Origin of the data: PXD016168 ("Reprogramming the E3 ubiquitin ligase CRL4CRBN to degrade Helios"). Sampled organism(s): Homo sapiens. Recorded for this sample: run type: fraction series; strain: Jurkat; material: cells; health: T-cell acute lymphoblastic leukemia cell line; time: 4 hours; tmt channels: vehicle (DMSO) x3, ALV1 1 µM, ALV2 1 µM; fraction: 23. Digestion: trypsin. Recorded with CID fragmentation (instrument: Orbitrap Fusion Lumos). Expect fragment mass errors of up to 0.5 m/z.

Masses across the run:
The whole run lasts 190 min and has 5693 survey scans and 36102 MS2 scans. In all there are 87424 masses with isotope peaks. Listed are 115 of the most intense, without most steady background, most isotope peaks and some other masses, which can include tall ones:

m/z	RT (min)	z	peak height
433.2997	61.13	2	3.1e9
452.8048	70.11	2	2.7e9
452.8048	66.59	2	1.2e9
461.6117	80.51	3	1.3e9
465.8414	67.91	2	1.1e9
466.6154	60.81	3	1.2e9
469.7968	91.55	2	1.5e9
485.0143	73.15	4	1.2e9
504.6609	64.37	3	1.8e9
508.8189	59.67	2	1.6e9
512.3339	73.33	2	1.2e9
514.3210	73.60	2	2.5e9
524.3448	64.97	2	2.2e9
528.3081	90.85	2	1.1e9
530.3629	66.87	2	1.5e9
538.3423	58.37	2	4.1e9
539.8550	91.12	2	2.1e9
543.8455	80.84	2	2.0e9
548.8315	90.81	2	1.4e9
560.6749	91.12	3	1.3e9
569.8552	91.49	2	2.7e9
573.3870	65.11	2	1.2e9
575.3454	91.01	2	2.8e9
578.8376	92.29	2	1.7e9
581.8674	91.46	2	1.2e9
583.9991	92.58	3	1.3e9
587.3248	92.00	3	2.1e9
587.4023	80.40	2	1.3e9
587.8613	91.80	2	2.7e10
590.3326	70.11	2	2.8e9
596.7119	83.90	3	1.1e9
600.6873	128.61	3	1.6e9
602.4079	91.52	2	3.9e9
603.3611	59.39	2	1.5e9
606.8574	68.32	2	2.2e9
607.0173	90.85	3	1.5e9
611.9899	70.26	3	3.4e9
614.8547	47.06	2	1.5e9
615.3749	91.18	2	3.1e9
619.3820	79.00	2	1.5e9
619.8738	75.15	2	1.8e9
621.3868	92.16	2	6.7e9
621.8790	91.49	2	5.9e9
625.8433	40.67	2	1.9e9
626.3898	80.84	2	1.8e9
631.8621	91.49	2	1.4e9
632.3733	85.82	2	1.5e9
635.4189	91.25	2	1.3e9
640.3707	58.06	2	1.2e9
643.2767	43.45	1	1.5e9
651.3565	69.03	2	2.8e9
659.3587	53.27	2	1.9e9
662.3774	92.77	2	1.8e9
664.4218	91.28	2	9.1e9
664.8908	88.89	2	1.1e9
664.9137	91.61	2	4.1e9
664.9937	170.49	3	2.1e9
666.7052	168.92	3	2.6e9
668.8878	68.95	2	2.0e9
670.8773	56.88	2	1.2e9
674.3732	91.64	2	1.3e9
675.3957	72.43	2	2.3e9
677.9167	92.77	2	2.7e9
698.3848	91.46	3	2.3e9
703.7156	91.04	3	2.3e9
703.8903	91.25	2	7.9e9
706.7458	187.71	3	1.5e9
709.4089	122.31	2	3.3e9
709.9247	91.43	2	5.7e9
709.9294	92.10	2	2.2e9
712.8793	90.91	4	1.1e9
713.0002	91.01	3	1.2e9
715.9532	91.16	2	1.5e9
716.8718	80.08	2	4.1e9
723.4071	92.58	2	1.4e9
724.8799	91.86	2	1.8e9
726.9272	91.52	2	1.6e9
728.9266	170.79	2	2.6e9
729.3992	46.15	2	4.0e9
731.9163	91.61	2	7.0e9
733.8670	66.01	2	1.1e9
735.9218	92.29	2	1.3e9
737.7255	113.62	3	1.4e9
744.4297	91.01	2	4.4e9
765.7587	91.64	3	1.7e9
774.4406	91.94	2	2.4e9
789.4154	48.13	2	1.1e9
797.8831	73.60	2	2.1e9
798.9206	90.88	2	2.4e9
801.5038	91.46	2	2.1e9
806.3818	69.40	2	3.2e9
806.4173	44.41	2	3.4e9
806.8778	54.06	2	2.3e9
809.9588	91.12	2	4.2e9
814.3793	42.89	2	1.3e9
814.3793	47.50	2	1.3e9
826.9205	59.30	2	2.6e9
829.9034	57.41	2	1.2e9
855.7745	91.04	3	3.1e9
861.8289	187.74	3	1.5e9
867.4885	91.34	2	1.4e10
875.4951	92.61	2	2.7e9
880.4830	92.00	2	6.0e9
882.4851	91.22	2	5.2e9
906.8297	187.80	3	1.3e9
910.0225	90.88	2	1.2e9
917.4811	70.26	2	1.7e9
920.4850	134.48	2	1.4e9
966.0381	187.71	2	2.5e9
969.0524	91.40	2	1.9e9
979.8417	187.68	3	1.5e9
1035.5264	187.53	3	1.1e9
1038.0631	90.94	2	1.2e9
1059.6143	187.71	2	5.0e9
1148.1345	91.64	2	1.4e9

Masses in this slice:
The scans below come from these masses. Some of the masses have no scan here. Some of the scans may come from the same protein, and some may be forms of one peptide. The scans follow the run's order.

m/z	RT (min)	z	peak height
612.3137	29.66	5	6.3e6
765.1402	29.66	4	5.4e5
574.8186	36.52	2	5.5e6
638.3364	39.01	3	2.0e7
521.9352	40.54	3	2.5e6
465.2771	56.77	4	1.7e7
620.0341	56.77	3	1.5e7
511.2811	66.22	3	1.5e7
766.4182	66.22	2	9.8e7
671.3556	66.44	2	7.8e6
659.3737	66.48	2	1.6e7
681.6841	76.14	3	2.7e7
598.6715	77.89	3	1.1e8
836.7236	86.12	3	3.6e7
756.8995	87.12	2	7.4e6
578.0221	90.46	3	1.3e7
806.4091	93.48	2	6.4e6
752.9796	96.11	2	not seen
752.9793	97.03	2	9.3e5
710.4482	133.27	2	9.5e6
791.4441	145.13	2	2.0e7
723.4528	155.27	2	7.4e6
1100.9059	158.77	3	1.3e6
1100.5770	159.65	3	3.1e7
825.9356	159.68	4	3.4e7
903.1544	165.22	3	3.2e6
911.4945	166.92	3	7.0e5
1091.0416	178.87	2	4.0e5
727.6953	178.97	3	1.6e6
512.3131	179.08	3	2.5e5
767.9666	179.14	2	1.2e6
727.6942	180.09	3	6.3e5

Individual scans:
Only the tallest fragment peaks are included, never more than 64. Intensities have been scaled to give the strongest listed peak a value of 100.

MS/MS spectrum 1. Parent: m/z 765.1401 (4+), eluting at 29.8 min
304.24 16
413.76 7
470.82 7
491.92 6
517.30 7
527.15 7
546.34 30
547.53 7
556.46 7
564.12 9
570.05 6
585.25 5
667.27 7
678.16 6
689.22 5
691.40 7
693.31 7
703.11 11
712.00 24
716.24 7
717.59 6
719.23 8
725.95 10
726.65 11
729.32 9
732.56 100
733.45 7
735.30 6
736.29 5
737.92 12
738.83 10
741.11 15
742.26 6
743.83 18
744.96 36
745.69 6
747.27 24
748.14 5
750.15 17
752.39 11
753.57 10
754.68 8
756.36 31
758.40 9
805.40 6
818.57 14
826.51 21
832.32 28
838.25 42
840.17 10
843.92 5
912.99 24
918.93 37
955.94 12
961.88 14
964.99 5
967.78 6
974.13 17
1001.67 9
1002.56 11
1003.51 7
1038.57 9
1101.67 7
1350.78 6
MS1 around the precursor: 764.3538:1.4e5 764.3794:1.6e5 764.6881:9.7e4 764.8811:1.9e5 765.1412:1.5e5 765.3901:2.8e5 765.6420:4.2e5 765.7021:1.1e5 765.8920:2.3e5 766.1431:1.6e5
Assignment: [+229.1629]-ERPVDREPVDREPVVC[+57.0215]HPDLEER
Confidence in the match: firm, 99%
Also possible: none close
Protein: Tether containing UBX domain for GLUT4 (ASPSCR1, Q9BZE9)
Peak assignments: y2 304.24, y4 546.34, y6 758.40, y11 1350.78, y13²⁺ 818.57, y16²⁺ 974.13, y17²⁺ 1038.57, y18³⁺ 744.96, b5 826.51, b5²⁺ 413.76, b6²⁺ 491.92, b7²⁺ 556.46, b10²⁺ 712.00, b19³⁺ 838.25, b21³⁺ 918.93, b22³⁺ 961.88, y16-H2O²⁺ 964.99, y4 13C 547.53

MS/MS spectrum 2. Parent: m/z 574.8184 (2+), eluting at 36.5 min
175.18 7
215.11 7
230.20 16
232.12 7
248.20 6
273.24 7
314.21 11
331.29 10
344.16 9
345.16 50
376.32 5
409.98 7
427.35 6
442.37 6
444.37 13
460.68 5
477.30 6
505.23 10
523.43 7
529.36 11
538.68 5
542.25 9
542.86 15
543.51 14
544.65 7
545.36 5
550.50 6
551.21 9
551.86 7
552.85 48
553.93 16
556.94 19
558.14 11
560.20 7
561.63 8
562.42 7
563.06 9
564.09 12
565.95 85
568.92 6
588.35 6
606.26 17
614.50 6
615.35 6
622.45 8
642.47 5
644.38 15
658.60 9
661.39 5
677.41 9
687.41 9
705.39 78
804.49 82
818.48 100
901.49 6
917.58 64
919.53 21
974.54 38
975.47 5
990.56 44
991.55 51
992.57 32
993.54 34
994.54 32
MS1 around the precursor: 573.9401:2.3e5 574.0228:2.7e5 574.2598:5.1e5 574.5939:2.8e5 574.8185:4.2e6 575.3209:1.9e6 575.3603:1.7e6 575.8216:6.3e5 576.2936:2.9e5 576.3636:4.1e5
Assignment: [+229.1629]-DC[+57.0215]TVLVGR
Confidence in the match: firm, 99%
Also possible: none close
Protein: Midasin (MDN1, Q9NU22)
Peak assignments: y1 175.18, y2 232.12, y3 331.29, y4 444.37, y5 543.51, y6 644.38, y7 804.49, b1 345.16, b2 505.23, b3 606.26, b4 705.39, b5 818.48, b6 917.58, b7 974.54, y2-NH3 215.11, y3-NH3 314.21, y4-NH3 427.35, b3-H2O 588.35, b4-H2O 687.41, a2 477.30, a4 677.41, precursor-H2O²⁺ 565.95, y5 13C 544.65, b7 13C 975.47

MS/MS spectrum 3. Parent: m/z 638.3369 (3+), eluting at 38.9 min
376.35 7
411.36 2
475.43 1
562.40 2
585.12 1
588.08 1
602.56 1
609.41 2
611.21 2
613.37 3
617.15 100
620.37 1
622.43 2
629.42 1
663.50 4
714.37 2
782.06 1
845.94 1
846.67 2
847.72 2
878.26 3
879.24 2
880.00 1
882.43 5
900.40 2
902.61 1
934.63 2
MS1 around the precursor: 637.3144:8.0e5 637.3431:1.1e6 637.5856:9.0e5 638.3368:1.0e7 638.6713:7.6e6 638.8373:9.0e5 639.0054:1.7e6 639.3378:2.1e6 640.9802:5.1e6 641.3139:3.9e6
Assignment: [+229.1629]-GPM[+15.9949]TGSSGGDR[+28.0313]GGFK[+229.1629]
Confidence in the match: speculative, 35%
Also possible: none close
Protein: TATA-binding protein-associated factor 2N (TAF15, Q92804), if the peptide is right
Peak assignments: y1 376.35, y5²⁺ 411.36, y3-H2O 562.40

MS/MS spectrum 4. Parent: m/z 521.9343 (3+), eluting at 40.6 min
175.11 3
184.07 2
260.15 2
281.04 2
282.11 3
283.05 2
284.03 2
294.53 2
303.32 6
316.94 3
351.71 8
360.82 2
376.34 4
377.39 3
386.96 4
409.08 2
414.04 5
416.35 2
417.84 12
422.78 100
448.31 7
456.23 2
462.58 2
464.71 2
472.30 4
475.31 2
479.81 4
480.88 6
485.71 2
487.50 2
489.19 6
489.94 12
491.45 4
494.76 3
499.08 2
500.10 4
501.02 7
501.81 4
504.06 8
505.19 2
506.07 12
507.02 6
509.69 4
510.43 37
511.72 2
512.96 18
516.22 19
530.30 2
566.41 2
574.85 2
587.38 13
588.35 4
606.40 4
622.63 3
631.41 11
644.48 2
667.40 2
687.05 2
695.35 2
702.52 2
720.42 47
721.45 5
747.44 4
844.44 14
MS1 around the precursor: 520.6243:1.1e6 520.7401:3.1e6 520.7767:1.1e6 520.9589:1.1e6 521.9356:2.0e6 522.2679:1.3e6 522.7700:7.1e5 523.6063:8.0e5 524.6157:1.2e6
Assignment: [+229.1629]-FAASNPC[+57.0215]GNIQR
Confidence in the match: firm, 99%
Also possible: none close
Protein: Midasin (MDN1, Q9NU22)
Peak assignments: y1 175.11, y2 303.32, y3 416.35, y4 530.30, y5 587.38, y6 747.44, y7 844.44, y7²⁺ 422.78, y8²⁺ 479.81, b2 448.31, b4 606.40, b5 720.42, b9²⁺ 574.85, b10²⁺ 631.41, a3 491.45, precursor-H2O³⁺ 516.22, b5 13C 721.45

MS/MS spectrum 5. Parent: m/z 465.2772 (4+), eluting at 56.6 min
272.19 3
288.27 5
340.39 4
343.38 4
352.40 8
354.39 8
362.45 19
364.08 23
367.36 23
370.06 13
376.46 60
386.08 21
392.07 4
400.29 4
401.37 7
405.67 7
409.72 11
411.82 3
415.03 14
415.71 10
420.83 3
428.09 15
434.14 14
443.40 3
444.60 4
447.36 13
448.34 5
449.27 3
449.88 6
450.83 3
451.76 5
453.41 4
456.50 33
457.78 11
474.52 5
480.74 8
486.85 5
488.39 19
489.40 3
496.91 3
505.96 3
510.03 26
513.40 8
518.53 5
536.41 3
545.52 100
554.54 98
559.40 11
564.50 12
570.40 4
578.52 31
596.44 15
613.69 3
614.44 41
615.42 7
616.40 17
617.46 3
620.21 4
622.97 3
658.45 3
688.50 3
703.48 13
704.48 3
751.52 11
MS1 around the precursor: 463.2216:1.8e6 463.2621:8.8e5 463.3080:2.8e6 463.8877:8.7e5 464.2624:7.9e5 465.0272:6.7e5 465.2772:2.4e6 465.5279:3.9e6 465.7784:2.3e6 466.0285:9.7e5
Assignment: [+229.1629]-GLLTHPVAHSGASILR
Confidence in the match: firm, 99%
Also possible: none close
Protein: Folylpolyglutamate synthase, mitochondrial (FPGS, Q05932)
Peak assignments: y2 288.27, y3 401.37, y4 488.39, y5 559.40, y6 616.40, y7 703.48, y8²⁺ 420.83, y9²⁺ 456.50, y10²⁺ 505.96, y11²⁺ 554.54, y11³⁺ 370.06, y12²⁺ 622.97, b2 400.29, b3 513.40, b4 614.44, b5 751.52, b5²⁺ 376.46, b8²⁺ 510.03, b9²⁺ 578.52, y11-H2O²⁺ 545.52, b4-H2O 596.44, y4 13C 489.40, b4 13C 615.42, y6 13C 617.46, y7 13C 704.48

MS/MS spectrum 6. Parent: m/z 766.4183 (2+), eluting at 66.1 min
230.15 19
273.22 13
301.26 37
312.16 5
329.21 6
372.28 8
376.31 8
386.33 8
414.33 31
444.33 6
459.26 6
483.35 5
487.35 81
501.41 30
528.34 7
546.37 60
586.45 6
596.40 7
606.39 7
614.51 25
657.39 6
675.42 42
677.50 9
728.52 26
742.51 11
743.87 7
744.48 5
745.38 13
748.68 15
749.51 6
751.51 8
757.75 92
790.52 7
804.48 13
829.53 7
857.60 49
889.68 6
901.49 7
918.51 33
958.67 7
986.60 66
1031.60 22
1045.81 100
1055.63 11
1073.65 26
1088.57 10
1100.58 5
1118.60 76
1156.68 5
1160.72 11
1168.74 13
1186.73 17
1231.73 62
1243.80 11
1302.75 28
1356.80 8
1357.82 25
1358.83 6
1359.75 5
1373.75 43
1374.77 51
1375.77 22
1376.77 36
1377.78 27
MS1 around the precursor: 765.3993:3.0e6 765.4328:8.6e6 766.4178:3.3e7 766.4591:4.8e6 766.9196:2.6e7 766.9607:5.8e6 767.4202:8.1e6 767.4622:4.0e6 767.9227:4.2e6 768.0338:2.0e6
Assignment: [+229.1629]-AAELQTGLETNR
Confidence in the match: firm, 99%
Also possible: none close
Protein: Centrosomal protein of 57 kDa (CEP57, Q86XR8)
Peak assignments: y7 790.52, y8 918.51, y9 1031.60, y10 1160.72, y11 1231.73, b1 301.26, b3 501.41, b4 614.51, b5 742.51, b10 1243.80, b11 1357.82, y8-NH3 901.49, b3-H2O 483.35, b4-H2O 596.40, a1 273.22, a4 586.45, precursor-H2O²⁺ 757.75, b11 13C 1358.83

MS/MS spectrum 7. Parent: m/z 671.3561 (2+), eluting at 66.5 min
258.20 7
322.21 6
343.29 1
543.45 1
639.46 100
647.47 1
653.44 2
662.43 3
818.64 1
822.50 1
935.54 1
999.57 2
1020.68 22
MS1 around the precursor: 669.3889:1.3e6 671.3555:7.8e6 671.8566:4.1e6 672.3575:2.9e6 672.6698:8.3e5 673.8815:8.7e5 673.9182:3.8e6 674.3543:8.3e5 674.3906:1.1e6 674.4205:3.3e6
Assignment: [+229.1629]-ITVQFSDM[+15.9949]R
Confidence in the match: firm, 99%
Also possible: none close
Protein: E3 ubiquitin-protein ligase HERC2 (HERC2, O95714) (or a close relative)
Peak assignments: y2 322.21, y8 999.57, b1 343.29, b3 543.45, b5 818.64, b7 1020.68, precursor-H2O²⁺ 662.43

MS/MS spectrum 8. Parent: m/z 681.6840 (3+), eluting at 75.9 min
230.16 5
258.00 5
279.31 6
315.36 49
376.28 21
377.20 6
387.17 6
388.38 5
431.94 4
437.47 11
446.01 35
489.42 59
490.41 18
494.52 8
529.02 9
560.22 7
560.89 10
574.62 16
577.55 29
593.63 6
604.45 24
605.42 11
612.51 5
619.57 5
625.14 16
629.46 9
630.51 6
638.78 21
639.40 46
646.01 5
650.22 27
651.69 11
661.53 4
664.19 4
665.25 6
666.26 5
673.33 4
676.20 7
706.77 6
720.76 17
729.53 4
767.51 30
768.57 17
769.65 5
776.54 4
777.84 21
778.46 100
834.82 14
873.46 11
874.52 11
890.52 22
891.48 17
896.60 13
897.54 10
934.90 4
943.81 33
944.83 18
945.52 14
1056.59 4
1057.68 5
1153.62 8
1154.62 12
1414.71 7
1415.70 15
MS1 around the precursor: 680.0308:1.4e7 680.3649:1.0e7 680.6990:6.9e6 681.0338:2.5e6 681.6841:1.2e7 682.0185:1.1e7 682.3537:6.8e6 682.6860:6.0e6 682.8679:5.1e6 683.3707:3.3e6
Assignment: [+229.1629]-RQDFNPC[+57.0215]EYDLK[+229.1629]
Confidence in the match: firm, 99%
Also possible: none close
Protein: Tether containing UBX domain for GLUT4 (ASPSCR1, Q9BZE9)
Peak assignments: y1 376.28, y2 489.42, y3 604.45, y4 767.51, y5 896.60, y6 1056.59, y6²⁺ 529.02, y7 1153.62, y7²⁺ 577.55, y9 1414.71, b3 629.46, b3²⁺ 315.36, b4 776.54, b5 890.52, b5²⁺ 446.01, b6²⁺ 494.52, b7²⁺ 574.62, b8²⁺ 638.78, b9²⁺ 720.76, b10²⁺ 777.84, b11²⁺ 834.82, b5-NH3 873.46, y1 13C 377.20, y2 13C 490.41, y3 13C 605.42, y4 13C 768.57, y5 13C 897.54

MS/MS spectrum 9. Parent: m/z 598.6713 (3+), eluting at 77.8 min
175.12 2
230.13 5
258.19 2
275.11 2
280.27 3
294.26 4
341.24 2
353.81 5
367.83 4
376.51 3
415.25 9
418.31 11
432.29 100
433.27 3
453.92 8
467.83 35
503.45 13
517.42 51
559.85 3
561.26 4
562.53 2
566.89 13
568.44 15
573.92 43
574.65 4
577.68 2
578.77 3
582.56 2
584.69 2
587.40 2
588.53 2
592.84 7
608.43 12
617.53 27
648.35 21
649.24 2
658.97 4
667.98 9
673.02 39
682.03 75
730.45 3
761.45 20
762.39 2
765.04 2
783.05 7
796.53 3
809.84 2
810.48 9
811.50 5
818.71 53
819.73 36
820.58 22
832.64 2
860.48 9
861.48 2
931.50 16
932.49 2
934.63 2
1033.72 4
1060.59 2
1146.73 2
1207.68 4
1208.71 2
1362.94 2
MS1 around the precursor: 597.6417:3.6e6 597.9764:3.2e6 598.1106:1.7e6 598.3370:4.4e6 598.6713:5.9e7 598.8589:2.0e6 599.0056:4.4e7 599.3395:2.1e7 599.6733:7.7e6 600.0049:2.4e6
Assignment: [+229.1629]-K[+229.1629]FEAVLSEPC[+57.0215]R
Confidence in the match: firm, 99%
Also possible: none close
Protein: Midasin (MDN1, Q9NU22)
Peak assignments: y1 175.12, y3 432.29, y4 561.26, y5 648.35, y6 761.45, y7 860.48, y8 931.50, y9 1060.59, y10 1207.68, b1 587.40, b1²⁺ 294.26, b2²⁺ 367.83, b4 934.63, b4²⁺ 467.83, b5 1033.72, b5²⁺ 517.42, b6 1146.73, b6²⁺ 573.92, b7²⁺ 617.53, b8 1362.94, b8²⁺ 682.03, b9²⁺ 730.45, b10²⁺ 810.48, y3-NH3 415.25, b7-H2O²⁺ 608.43, b8-H2O²⁺ 673.02, precursor-H2O³⁺ 592.84, y3 13C 433.27, y5 13C 649.24, y6 13C 762.39, y7 13C 861.48, y8 13C 932.49, y10 13C 1208.71

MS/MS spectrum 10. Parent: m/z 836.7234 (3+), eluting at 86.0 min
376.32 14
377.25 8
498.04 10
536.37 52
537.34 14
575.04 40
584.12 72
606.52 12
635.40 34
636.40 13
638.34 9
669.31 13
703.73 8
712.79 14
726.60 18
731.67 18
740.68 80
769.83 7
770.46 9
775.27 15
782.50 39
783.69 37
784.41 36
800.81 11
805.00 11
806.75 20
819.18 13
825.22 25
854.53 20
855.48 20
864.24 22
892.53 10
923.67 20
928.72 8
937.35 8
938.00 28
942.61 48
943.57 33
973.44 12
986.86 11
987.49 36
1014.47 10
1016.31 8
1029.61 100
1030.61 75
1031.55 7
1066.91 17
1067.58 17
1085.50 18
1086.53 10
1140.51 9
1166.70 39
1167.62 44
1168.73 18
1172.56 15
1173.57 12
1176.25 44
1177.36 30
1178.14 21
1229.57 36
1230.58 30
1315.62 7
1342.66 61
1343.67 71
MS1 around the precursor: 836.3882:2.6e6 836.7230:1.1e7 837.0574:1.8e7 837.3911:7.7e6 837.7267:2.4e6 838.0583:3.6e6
Assignment: [+229.1629]-FTC[+57.0215]SEC[+57.0215]ASGIHSC[+57.0215]FVC[+57.0215]K[+229.1629]
Confidence in the match: firm, 99%
Also possible: none close
Protein: Histone-lysine N-methyltransferase NSD2 (NSD2, O96028)
Peak assignments: y1 376.32, y2 536.37, y3 635.40, y4 782.50, y5 942.61, y6 1029.61, y7 1166.70, y7²⁺ 584.12, y9²⁺ 669.31, y10²⁺ 712.79, y13²⁺ 892.53, y15²⁺ 1016.31, b1 377.25, b3 638.34, b5 854.53, b6 1014.47, b7 1085.50, b8 1172.56, b9 1229.57, b10 1342.66, b11²⁺ 740.68, b13²⁺ 864.24, b14²⁺ 937.35, b15²⁺ 986.86, b9-H2O²⁺ 606.52, b14-H2O²⁺ 928.72, b16²⁺ or y16²⁺ 1066.91, y2 13C 537.34, y3 13C 636.40, y5 13C 943.57, y6 13C 1030.61, b7 13C 1086.53, b8 13C 1173.57, b9 13C 1230.58

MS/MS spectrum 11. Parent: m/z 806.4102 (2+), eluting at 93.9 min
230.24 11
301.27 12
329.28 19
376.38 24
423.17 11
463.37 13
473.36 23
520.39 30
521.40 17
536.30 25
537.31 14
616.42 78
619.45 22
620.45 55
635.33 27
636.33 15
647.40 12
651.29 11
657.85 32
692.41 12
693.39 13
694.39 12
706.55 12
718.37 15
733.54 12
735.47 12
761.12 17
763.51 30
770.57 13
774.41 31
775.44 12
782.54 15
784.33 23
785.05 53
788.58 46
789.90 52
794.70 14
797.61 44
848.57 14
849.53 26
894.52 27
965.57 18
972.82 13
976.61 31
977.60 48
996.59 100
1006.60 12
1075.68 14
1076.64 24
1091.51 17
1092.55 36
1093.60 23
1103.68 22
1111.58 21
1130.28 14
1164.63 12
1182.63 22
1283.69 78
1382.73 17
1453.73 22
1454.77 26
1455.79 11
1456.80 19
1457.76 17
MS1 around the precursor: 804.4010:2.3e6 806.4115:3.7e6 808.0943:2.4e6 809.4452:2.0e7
Assignment: [+229.1629]-VTADFMAQAC[+57.0215]LR
Confidence in the match: firm, 99%
Also possible: none close
Protein: Midasin (MDN1, Q9NU22)
Peak assignments: y5 647.40, y6 718.37, y7 849.53, y8 996.59, y9 1111.58, y10 1182.63, y11 1283.69, b1 329.28, b4 616.42, b5 763.51, b6 894.52, b7 965.57, b9 1164.63, b8-H2O 1075.68, b8-NH3 1076.64, a1 301.27, a3 473.36, a5 735.47, precursor-H2O²⁺ 797.61

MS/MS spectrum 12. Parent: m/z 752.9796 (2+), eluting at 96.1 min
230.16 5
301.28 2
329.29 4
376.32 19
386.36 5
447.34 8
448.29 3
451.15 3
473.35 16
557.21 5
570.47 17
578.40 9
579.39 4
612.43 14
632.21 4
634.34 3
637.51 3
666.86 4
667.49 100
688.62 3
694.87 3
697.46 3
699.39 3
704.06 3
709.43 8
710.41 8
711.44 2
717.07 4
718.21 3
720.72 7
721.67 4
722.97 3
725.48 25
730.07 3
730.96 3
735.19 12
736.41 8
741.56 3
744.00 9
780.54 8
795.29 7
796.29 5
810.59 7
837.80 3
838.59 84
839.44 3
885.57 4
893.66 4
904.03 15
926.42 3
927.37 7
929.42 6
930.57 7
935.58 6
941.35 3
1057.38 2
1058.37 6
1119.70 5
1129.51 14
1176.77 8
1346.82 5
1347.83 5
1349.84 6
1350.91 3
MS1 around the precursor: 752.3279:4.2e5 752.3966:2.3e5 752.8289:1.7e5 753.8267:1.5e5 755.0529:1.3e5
Assignment: [+229.1629]-VGPELLPPPK[+229.1629]
Confidence in the match: firm, 99%
Also possible: none close
Protein: DNA polymerase epsilon catalytic subunit A (POLE, Q07864)
Peak assignments: y1 376.32, y2 473.35, y3 570.47, y4 667.49, y5 780.54, y6 893.66, y6²⁺ 447.34, y8 1119.70, y9 1176.77, b1 329.29, b2 386.36, b4 612.43, b5 725.48, b6 838.59, b7 935.58, a1 301.28, a5 697.46, a6 810.59, precursor-H2O²⁺ 744.00, b6 13C 839.44

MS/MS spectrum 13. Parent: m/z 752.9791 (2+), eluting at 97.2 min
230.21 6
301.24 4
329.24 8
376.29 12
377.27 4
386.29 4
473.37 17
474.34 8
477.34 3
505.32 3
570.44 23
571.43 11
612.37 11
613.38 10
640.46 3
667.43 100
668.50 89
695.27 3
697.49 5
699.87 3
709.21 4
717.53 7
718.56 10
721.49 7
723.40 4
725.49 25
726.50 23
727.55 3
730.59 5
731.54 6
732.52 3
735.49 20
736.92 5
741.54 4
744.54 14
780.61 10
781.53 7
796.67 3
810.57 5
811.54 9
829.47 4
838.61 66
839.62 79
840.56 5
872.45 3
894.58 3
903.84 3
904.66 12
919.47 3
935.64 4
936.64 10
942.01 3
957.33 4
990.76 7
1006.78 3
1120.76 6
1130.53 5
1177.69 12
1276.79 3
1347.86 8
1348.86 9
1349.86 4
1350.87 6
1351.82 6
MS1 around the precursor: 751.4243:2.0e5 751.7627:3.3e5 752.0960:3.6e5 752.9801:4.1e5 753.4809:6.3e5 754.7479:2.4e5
Same precursor as scan 12. Recurring here: scan 12's b5, b6, b7, y1, y2, y3, y4 and y5.
Assignment: [+229.1629]-VGPELLPPPK[+229.1629]
Confidence in the match: firm, 99%
Also possible: none close
Protein: DNA polymerase epsilon catalytic subunit A (POLE, Q07864)
Peak assignments: y1 376.29, y2 473.37, y3 570.44, y4 667.43, y5 780.61, b1 329.24, b2 386.29, b4 612.37, b5 725.49, b6 838.61, b7 935.64, a1 301.24, a5 697.49, a6 810.57, y1 13C 377.27, y3 13C 571.43

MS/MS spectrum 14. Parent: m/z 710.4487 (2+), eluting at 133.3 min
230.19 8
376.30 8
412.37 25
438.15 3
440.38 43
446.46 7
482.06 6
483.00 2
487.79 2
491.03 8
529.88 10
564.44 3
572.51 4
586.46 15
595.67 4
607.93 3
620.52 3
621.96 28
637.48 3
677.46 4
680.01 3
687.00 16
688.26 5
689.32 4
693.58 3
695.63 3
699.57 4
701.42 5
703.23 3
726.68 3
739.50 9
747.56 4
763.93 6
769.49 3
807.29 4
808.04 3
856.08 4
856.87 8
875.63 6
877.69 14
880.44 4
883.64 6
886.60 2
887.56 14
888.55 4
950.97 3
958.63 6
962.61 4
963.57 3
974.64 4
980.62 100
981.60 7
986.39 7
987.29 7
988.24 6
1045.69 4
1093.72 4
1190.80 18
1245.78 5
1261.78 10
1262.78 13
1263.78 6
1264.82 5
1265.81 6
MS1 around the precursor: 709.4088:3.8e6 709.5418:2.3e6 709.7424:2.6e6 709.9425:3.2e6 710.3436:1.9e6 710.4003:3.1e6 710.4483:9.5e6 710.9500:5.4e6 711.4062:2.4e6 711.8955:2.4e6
Assignment: [+229.1629]-PLPPIQVASLR
Confidence in the match: firm, 99%
Also possible: none close
Protein: E1A-binding protein p400 (EP400, Q96L91)
Peak assignments: y4 446.46, y8 883.64, y9 980.62, y9²⁺ 491.03, y10 1093.72, b2 440.38, b5 747.56, b6 875.63, b7 974.64, b8 1045.69, b10 1245.78, y7-NH3 769.49, y9-H2O 962.61, a2 412.37, y9 13C 981.60

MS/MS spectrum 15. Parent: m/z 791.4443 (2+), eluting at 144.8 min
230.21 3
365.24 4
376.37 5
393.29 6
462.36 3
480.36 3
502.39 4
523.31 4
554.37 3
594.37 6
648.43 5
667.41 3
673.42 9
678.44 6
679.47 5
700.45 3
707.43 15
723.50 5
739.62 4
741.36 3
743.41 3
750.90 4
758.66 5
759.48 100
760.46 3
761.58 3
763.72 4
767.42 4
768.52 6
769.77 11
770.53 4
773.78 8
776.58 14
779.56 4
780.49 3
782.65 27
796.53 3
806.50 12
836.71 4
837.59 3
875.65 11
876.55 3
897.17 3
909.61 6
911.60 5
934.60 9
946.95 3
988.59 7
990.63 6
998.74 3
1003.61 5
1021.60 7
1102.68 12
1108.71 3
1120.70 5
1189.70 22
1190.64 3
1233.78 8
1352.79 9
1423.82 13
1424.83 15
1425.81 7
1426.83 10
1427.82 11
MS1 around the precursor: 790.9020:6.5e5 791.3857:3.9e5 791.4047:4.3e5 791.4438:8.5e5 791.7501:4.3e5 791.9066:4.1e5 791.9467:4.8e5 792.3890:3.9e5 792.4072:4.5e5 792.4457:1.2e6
Assignment: [+229.1629]-YSNLVQSVLSSR
Confidence in the match: firm, 99%
Also possible: none close
Protein: Mitochondrial genome maintenance exonuclease 1 (MGME1, Q9BQP7)
Peak assignments: y6 648.43, y7 776.58, y8 875.65, y9 988.59, y10 1102.68, y11 1189.70, b1 393.29, b2 480.36, b3 594.37, b4 707.43, b5 806.50, b6 934.60, b7 1021.60, b8 1120.70, b9 1233.78, y7-NH3 759.48, b7-H2O 1003.61, a1 365.24, precursor-H2O²⁺ 782.65, y7-NH3 13C 760.46, y8 13C 876.55, y11 13C 1190.64

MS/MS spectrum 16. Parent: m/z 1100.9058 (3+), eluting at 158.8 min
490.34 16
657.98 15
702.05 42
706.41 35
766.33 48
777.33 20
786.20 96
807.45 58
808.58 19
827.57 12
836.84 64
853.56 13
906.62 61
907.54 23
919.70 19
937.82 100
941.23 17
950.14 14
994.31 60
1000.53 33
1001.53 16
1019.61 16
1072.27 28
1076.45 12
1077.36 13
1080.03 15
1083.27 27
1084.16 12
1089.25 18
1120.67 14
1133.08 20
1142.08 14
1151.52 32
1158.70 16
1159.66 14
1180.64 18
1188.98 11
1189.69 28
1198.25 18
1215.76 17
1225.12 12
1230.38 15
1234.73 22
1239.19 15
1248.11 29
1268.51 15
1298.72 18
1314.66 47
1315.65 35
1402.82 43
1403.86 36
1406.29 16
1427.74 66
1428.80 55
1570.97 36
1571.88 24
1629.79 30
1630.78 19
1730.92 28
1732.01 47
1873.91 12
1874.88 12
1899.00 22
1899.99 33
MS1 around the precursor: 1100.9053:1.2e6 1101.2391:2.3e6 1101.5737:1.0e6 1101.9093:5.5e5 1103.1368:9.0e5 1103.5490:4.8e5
Assignment: [+229.1629]-SSSAGFSFGTGVIN[+0.9840]STPAPANTIVTSENK[+229.1629]
Confidence in the match: good, 85%
Also possible: none close
Protein: Nuclear pore complex protein Nup153 (NUP153, P49790)
Peak assignments: y2 490.34, y4 706.41, y5 807.45, y6 906.62, y7 1019.61, y8 1120.67, y9 1234.73, y11 1402.82, y11²⁺ 702.05, y13 1570.97, y13²⁺ 786.20, y14²⁺ 836.84, y16 1873.91, y16²⁺ 937.82, y17²⁺ 994.31, y19²⁺ 1072.27, y21²⁺ 1151.52, y22²⁺ 1225.12, y23²⁺ 1268.51, b6 766.33, b7 853.56, b8 1000.53, b10 1158.70, b12 1314.66, b12²⁺ 657.98, b13 1427.74, b15 1629.79, b16 1730.92, b18 1899.00, b18²⁺ 950.14, b23²⁺ 1198.25, b24²⁺ 1248.11, y14-H2O²⁺ 827.57, b18-H2O²⁺ 941.23, y22-H2O²⁺ or b11 1215.76, y5 13C 808.58, y6 13C 907.54, b8 13C 1001.53, b10 13C 1159.66, b12 13C 1315.65, y11 13C 1403.86, b13 13C 1428.80, y13 13C 1571.88, b15 13C 1630.78, y16 13C 1874.88

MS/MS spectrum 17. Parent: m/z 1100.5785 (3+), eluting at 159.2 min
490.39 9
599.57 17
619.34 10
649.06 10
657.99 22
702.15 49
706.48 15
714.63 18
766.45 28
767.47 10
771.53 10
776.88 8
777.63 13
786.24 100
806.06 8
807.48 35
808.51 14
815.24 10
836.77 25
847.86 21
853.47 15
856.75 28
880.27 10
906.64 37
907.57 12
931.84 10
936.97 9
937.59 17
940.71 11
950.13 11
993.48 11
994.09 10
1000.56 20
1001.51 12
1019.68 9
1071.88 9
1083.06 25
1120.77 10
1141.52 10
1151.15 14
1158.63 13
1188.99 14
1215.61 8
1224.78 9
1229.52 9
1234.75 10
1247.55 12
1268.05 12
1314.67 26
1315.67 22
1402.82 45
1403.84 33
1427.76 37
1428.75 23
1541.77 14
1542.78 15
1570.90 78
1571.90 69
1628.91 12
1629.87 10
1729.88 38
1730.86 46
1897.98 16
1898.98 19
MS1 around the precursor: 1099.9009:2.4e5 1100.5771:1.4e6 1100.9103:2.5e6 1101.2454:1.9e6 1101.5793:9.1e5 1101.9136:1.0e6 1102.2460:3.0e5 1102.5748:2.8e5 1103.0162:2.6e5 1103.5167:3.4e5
Compared with scan 16, this peptide measures about 0.98 Da lighter. The peaks in common include that scan's y9, y11, y11²⁺, y13, y13²⁺, y14²⁺, y19²⁺ and y23²⁺.
Assignment: [+229.1629]-SSSAGFSFGTGVINSTPAPANTIVTSENK[+229.1629]
Confidence in the match: firm, 99%
Also possible: none close
Protein: Nuclear pore complex protein Nup153 (NUP153, P49790)
Peak assignments: y2 490.39, y4 706.48, y5 807.48, y6 906.64, y7 1019.68, y8 1120.77, y9 1234.75, y11 1402.82, y11²⁺ 702.15, y13 1570.90, y13²⁺ 786.24, y14²⁺ 836.77, y15²⁺ 880.27, y16²⁺ 936.97, y17²⁺ 993.48, y19²⁺ 1071.88, y23²⁺ 1268.05, b6 766.45, b7 853.47, b8 1000.56, b10 1158.63, b11 1215.61, b12 1314.67, b12²⁺ 657.99, b13 1427.76, b14 1541.77, b14²⁺ 771.53, b15 1628.91, b15²⁺ 815.24, b16 1729.88, b18 1897.98, b15-H2O²⁺ 806.06, b18-H2O²⁺ 940.71, b5 or y3 619.34, b6 13C 767.47, y5 13C 808.51, y6 13C 907.57, b8 13C 1001.51, b12 13C 1315.67, y11 13C 1403.84, b13 13C 1428.75, b14 13C 1542.78, y13 13C 1571.90, b15 13C 1629.87, b16 13C 1730.86, b18 13C 1898.98

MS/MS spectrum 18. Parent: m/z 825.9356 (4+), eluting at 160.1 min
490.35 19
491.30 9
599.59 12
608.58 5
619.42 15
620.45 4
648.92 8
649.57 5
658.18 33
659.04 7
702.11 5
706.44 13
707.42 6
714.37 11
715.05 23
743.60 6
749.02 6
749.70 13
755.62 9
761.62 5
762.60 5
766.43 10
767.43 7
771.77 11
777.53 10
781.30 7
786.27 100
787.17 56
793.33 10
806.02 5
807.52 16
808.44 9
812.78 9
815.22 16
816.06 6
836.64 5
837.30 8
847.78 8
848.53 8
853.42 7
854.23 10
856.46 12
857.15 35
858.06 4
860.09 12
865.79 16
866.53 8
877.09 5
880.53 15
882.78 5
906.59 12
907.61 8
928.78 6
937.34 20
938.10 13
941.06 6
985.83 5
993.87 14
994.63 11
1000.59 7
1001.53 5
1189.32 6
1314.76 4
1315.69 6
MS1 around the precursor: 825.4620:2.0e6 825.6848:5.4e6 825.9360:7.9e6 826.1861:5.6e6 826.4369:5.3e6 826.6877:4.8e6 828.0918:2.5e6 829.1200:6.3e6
Assignment: [+229.1629]-SSSAGFSFGTGVINSTPAPANTIVTSENK[+229.1629] isolated at M+1
Confidence in the match: good, 95%
Also possible: none close
Protein: Nuclear pore complex protein Nup153 (NUP153, P49790)
Peak assignments: y2 490.35, y4 706.44, y5 807.52, y6 906.59, y11²⁺ 702.11, y13²⁺ 786.27, y14²⁺ 836.64, y16²⁺ 937.34, y17²⁺ 993.87, b6 766.43, b7 853.42, b8 1000.59, b12 1314.76, b12²⁺ 658.18, b14²⁺ 771.77, b15²⁺ 815.22, b16²⁺ 865.79, b14-H2O²⁺ 762.60, b15-H2O²⁺ 806.02, b16-H2O²⁺ 856.46, y3 or b5 619.42, y4 13C 707.42, y5 13C 808.44, y6 13C 907.61, b8 13C 1001.53

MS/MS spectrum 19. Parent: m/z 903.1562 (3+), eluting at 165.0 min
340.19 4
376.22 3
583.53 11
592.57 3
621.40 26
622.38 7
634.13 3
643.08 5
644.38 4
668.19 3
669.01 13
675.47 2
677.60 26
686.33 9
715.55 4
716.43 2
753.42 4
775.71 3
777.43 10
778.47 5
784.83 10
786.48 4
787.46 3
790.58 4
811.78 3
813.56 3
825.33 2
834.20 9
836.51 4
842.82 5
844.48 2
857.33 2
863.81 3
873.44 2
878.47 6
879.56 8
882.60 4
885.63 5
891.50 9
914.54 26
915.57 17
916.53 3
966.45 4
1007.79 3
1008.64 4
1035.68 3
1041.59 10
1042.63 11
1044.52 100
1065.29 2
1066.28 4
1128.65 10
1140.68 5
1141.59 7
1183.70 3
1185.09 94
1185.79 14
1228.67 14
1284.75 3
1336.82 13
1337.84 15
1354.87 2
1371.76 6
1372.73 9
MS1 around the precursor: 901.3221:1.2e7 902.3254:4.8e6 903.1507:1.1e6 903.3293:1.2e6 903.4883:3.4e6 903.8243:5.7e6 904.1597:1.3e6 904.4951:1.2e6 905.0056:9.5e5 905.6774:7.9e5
Assignment: [+229.1629]-IDSVAAQPTATSPVVYTRPAISSF
Confidence in the match: firm, 99%
Also possible: none close
Protein: Nuclear pore complex protein Nup153 (NUP153, P49790)
Peak assignments: y3 340.19, y6 621.40, y7 777.43, y8 878.47, y9 1041.59, y10 1140.68, y12 1336.82, y12²⁺ 669.01, b4 644.38, b5 715.55, b6 786.48, b7 914.54, b10 1183.70, b11 1284.75, b12 1371.76, b12²⁺ 686.33, b14²⁺ 784.83, b15²⁺ 834.20, b18²⁺ 1044.52, b21²⁺ 1185.09, b22²⁺ 1228.67, b12-H2O²⁺ 677.60, y6 13C 622.38, b5 13C 716.43, y7 13C 778.47

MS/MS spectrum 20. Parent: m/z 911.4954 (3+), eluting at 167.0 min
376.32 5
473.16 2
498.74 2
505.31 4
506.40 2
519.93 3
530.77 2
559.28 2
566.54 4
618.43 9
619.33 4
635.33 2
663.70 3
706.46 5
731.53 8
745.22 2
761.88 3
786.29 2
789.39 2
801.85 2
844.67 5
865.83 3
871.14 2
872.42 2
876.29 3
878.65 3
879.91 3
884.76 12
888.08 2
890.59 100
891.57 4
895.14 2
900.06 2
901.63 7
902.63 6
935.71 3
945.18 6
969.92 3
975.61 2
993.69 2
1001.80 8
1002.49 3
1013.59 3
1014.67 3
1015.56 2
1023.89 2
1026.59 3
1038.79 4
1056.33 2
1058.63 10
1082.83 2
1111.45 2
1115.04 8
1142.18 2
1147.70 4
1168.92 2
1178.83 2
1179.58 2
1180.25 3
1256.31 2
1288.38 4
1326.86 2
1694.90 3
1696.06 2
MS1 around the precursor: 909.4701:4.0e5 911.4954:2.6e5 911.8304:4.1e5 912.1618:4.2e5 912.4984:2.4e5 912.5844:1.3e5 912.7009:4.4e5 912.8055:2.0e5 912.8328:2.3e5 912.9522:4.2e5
Assignment: [+229.1629]-SNQM[+15.9949]PSLGALYSAEHGLLLEK[+229.1629]
Confidence in the match: firm, 99%
Also possible: none close
Protein: DNA polymerase epsilon catalytic subunit A (POLE, Q07864)
Peak assignments: y1 376.32, y2 505.31, y3 618.43, y4 731.53, y5 844.67, y6 901.63, y7 1038.79, y7²⁺ 519.93, y10²⁺ 663.70, y11²⁺ 745.22, y14²⁺ 865.83, b3 559.28, b4 706.46, b6 890.59, b14 1694.90, b16²⁺ 945.18, b17²⁺ 1001.80, b19²⁺ 1115.04, y6-NH3 884.76, y3 13C 619.33, b6 13C 891.57, b14 13C 1696.06

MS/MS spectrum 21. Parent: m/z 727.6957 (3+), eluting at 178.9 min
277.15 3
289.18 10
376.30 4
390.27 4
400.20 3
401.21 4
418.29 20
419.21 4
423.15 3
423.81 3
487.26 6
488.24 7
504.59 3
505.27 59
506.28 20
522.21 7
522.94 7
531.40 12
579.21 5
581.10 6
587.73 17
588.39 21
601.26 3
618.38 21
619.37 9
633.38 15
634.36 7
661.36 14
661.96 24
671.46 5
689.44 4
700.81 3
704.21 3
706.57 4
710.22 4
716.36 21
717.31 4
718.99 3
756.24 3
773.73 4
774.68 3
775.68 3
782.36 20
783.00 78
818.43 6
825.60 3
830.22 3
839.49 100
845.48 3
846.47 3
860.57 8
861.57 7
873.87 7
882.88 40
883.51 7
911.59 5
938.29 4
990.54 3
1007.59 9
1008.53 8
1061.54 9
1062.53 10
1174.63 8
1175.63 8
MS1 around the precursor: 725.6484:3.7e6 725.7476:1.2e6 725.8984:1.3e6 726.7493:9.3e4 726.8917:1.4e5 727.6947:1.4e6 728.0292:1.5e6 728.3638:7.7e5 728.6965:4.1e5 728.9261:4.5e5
Assignment: [+229.1629]-AANM[+15.9949]PDSELFELISENR
Confidence in the match: firm, 99%
Also possible: none close
Protein: DNA polymerase epsilon catalytic subunit A (POLE, Q07864)
Peak assignments: y2 289.18, y3 418.29, y4 505.27, y5 618.38, y7 860.57, y8 1007.59, b4 633.38, b6 845.48, b8 1061.54, b8²⁺ 531.40, b9 1174.63, b9²⁺ 587.73, b10²⁺ 661.36, b12²⁺ 782.36, b14²⁺ 882.88, y3-H2O 400.20, y3-NH3 401.21, y4-H2O 487.26, y4-NH3 488.24, y8-NH3 990.54, y3 13C 419.21, y4 13C 506.28, y5 13C 619.37, b4 13C 634.36

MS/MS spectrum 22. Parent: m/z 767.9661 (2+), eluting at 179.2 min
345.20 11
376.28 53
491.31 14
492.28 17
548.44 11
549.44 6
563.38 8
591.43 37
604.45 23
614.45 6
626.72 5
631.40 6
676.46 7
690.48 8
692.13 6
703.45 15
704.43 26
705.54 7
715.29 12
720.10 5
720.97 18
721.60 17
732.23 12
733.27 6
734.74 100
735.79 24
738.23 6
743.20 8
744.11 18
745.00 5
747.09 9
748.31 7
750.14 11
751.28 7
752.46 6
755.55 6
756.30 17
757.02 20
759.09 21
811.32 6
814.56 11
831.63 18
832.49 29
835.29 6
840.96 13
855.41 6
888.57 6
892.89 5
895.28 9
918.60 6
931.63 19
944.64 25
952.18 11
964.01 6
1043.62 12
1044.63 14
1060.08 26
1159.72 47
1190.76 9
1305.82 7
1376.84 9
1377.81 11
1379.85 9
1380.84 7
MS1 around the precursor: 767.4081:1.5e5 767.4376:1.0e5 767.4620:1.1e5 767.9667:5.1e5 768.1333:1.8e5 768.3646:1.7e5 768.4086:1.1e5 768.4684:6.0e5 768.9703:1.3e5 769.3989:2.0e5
Assignment: [+229.1629]-DFVIQVLDK[+229.1629]
Confidence in the match: firm, 99%
Also possible: none close
Protein: E3 ubiquitin-protein ligase HERC2 (HERC2, O95714)
Peak assignments: y1 376.28, y2 491.31, y3 604.45, y4 703.45, y5 831.63, y6 944.64, y7 1043.62, y8 1190.76, b1 345.20, b2 492.28, b3 591.43, b4 704.43, b5 832.49, b6 931.63, b7 1044.63, b8 1159.72, a3 563.38, a4 676.46, b5-H2O or y5-NH3 814.56, precursor-H2O²⁺ 759.09, b4 13C 705.54

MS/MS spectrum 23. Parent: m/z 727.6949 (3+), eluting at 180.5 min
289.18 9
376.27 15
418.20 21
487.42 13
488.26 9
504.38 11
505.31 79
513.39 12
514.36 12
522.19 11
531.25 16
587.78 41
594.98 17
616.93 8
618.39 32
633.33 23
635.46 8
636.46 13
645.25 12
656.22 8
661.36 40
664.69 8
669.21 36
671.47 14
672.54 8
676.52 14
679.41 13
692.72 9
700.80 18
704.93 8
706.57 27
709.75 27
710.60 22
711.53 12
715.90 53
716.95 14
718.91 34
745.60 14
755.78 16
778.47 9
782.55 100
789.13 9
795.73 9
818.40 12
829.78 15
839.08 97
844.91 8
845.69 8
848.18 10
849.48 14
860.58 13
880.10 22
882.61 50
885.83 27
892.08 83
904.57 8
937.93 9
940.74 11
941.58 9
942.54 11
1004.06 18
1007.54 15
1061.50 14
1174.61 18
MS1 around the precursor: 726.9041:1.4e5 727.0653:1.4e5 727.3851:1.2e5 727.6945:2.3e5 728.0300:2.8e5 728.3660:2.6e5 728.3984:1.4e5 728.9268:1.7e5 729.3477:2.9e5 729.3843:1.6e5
Same precursor as scan 21, but 2 min later. The peaks in common include that scan's b12²⁺, b14²⁺, y2, y3, y4, y5, y7 and y8.
Assignment: [+229.1629]-AANM[+15.9949]PDSELFELISENR
Confidence in the match: firm, 99%
Also possible: none close
Protein: DNA polymerase epsilon catalytic subunit A (POLE, Q07864)
Peak assignments: y2 289.18, y3 418.20, y4 505.31, y5 618.39, y7 860.58, y8 1007.54, y8²⁺ 504.38, y11²⁺ 669.21, b4 633.33, b8 1061.50, b8²⁺ 531.25, b9 1174.61, b9²⁺ 587.78, b10²⁺ 661.36, b12²⁺ 782.55, b13²⁺ 839.08, b14²⁺ 882.61, b16²⁺ 1004.06, a7 904.57

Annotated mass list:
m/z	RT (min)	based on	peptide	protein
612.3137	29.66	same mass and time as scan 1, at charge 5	[+229.1629]-ERPVDREPVDREPVVC[+57.0215]HPDLEER	ASPSCR1
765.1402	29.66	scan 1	[+229.1629]-ERPVDREPVDREPVVC[+57.0215]HPDLEER	ASPSCR1
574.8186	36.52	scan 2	[+229.1629]-DC[+57.0215]TVLVGR	MDN1
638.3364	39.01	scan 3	[+229.1629]-GPM[+15.9949]TGSSGGDR[+28.0313]GGFK[+229.1629] (only a guess)	TAF15, if the peptide is right
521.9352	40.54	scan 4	[+229.1629]-FAASNPC[+57.0215]GNIQR	MDN1
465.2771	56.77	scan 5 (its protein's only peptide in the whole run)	[+229.1629]-GLLTHPVAHSGASILR	FPGS (rests on one peptide)
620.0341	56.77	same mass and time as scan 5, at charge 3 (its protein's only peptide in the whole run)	[+229.1629]-GLLTHPVAHSGASILR	FPGS (rests on one peptide)
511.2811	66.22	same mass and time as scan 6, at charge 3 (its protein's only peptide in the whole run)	[+229.1629]-AAELQTGLETNR	CEP57 (rests on one peptide)
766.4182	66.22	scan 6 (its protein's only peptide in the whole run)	[+229.1629]-AAELQTGLETNR	CEP57 (rests on one peptide)
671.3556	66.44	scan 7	[+229.1629]-ITVQFSDM[+15.9949]R	HERC2 (or a close relative)
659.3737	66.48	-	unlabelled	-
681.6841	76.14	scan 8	[+229.1629]-RQDFNPC[+57.0215]EYDLK[+229.1629]	ASPSCR1
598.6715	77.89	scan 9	[+229.1629]-K[+229.1629]FEAVLSEPC[+57.0215]R	MDN1
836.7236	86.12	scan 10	[+229.1629]-FTC[+57.0215]SEC[+57.0215]ASGIHSC[+57.0215]FVC[+57.0215]K[+229.1629]	NSD2
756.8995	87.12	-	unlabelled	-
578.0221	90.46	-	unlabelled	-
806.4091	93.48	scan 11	[+229.1629]-VTADFMAQAC[+57.0215]LR	MDN1
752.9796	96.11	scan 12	[+229.1629]-VGPELLPPPK[+229.1629]	POLE
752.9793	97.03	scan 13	[+229.1629]-VGPELLPPPK[+229.1629]	POLE
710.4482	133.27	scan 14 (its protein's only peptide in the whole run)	[+229.1629]-PLPPIQVASLR	EP400 (rests on one peptide)
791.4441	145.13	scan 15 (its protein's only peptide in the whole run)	[+229.1629]-YSNLVQSVLSSR	MGME1 (rests on one peptide)
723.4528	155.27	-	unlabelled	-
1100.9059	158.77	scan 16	[+229.1629]-SSSAGFSFGTGVIN[+0.9840]STPAPANTIVTSENK[+229.1629]	NUP153
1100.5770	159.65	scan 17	[+229.1629]-SSSAGFSFGTGVINSTPAPANTIVTSENK[+229.1629]	NUP153
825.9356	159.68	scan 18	[+229.1629]-SSSAGFSFGTGVINSTPAPANTIVTSENK[+229.1629] isolated at M+1	NUP153
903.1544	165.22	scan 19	[+229.1629]-IDSVAAQPTATSPVVYTRPAISSF	NUP153
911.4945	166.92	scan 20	[+229.1629]-SNQM[+15.9949]PSLGALYSAEHGLLLEK[+229.1629]	POLE
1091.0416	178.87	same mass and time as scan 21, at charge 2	[+229.1629]-AANM[+15.9949]PDSELFELISENR	POLE
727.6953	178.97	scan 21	[+229.1629]-AANM[+15.9949]PDSELFELISENR	POLE
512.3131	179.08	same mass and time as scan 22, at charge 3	[+229.1629]-DFVIQVLDK[+229.1629]	HERC2
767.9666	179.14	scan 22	[+229.1629]-DFVIQVLDK[+229.1629]	HERC2
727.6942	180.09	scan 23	[+229.1629]-AANM[+15.9949]PDSELFELISENR	POLE

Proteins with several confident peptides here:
- Scans 1 and 8: 2 peptides of Tether containing UBX domain for GLUT4 (ASPSCR1, Q9BZE9). These scans cover residues 42-53 and 310-332 of its 553 residues.
- Scans 2, 4, 9 and 11: 4 peptides of Midasin (MDN1, Q9NU22). These scans cover residues 56-63, 973-984, 2945-2956 and 3976-3986 of its 5596 residues.
- Scans 7 and 22: 2 peptides of E3 ubiquitin-protein ligase HERC2 (HERC2, O95714). These scans cover residues 2242-2250 and 4740-4748 of its 4834 residues. 1 of the peptides could also come from a close relative.
- Scans 12, 13, 20, 21 and 23: 3 peptides of DNA polymerase epsilon catalytic subunit A (POLE, Q07864). These scans cover residues 1021-1037 and 1520-1550 of its 2286 residues.
- Scans 16, 17, 18 and 19: 2 peptides of Nuclear pore complex protein Nup153 (NUP153, P49790). These scans cover residues 622-645 and 1017-1045 of its 1475 residues.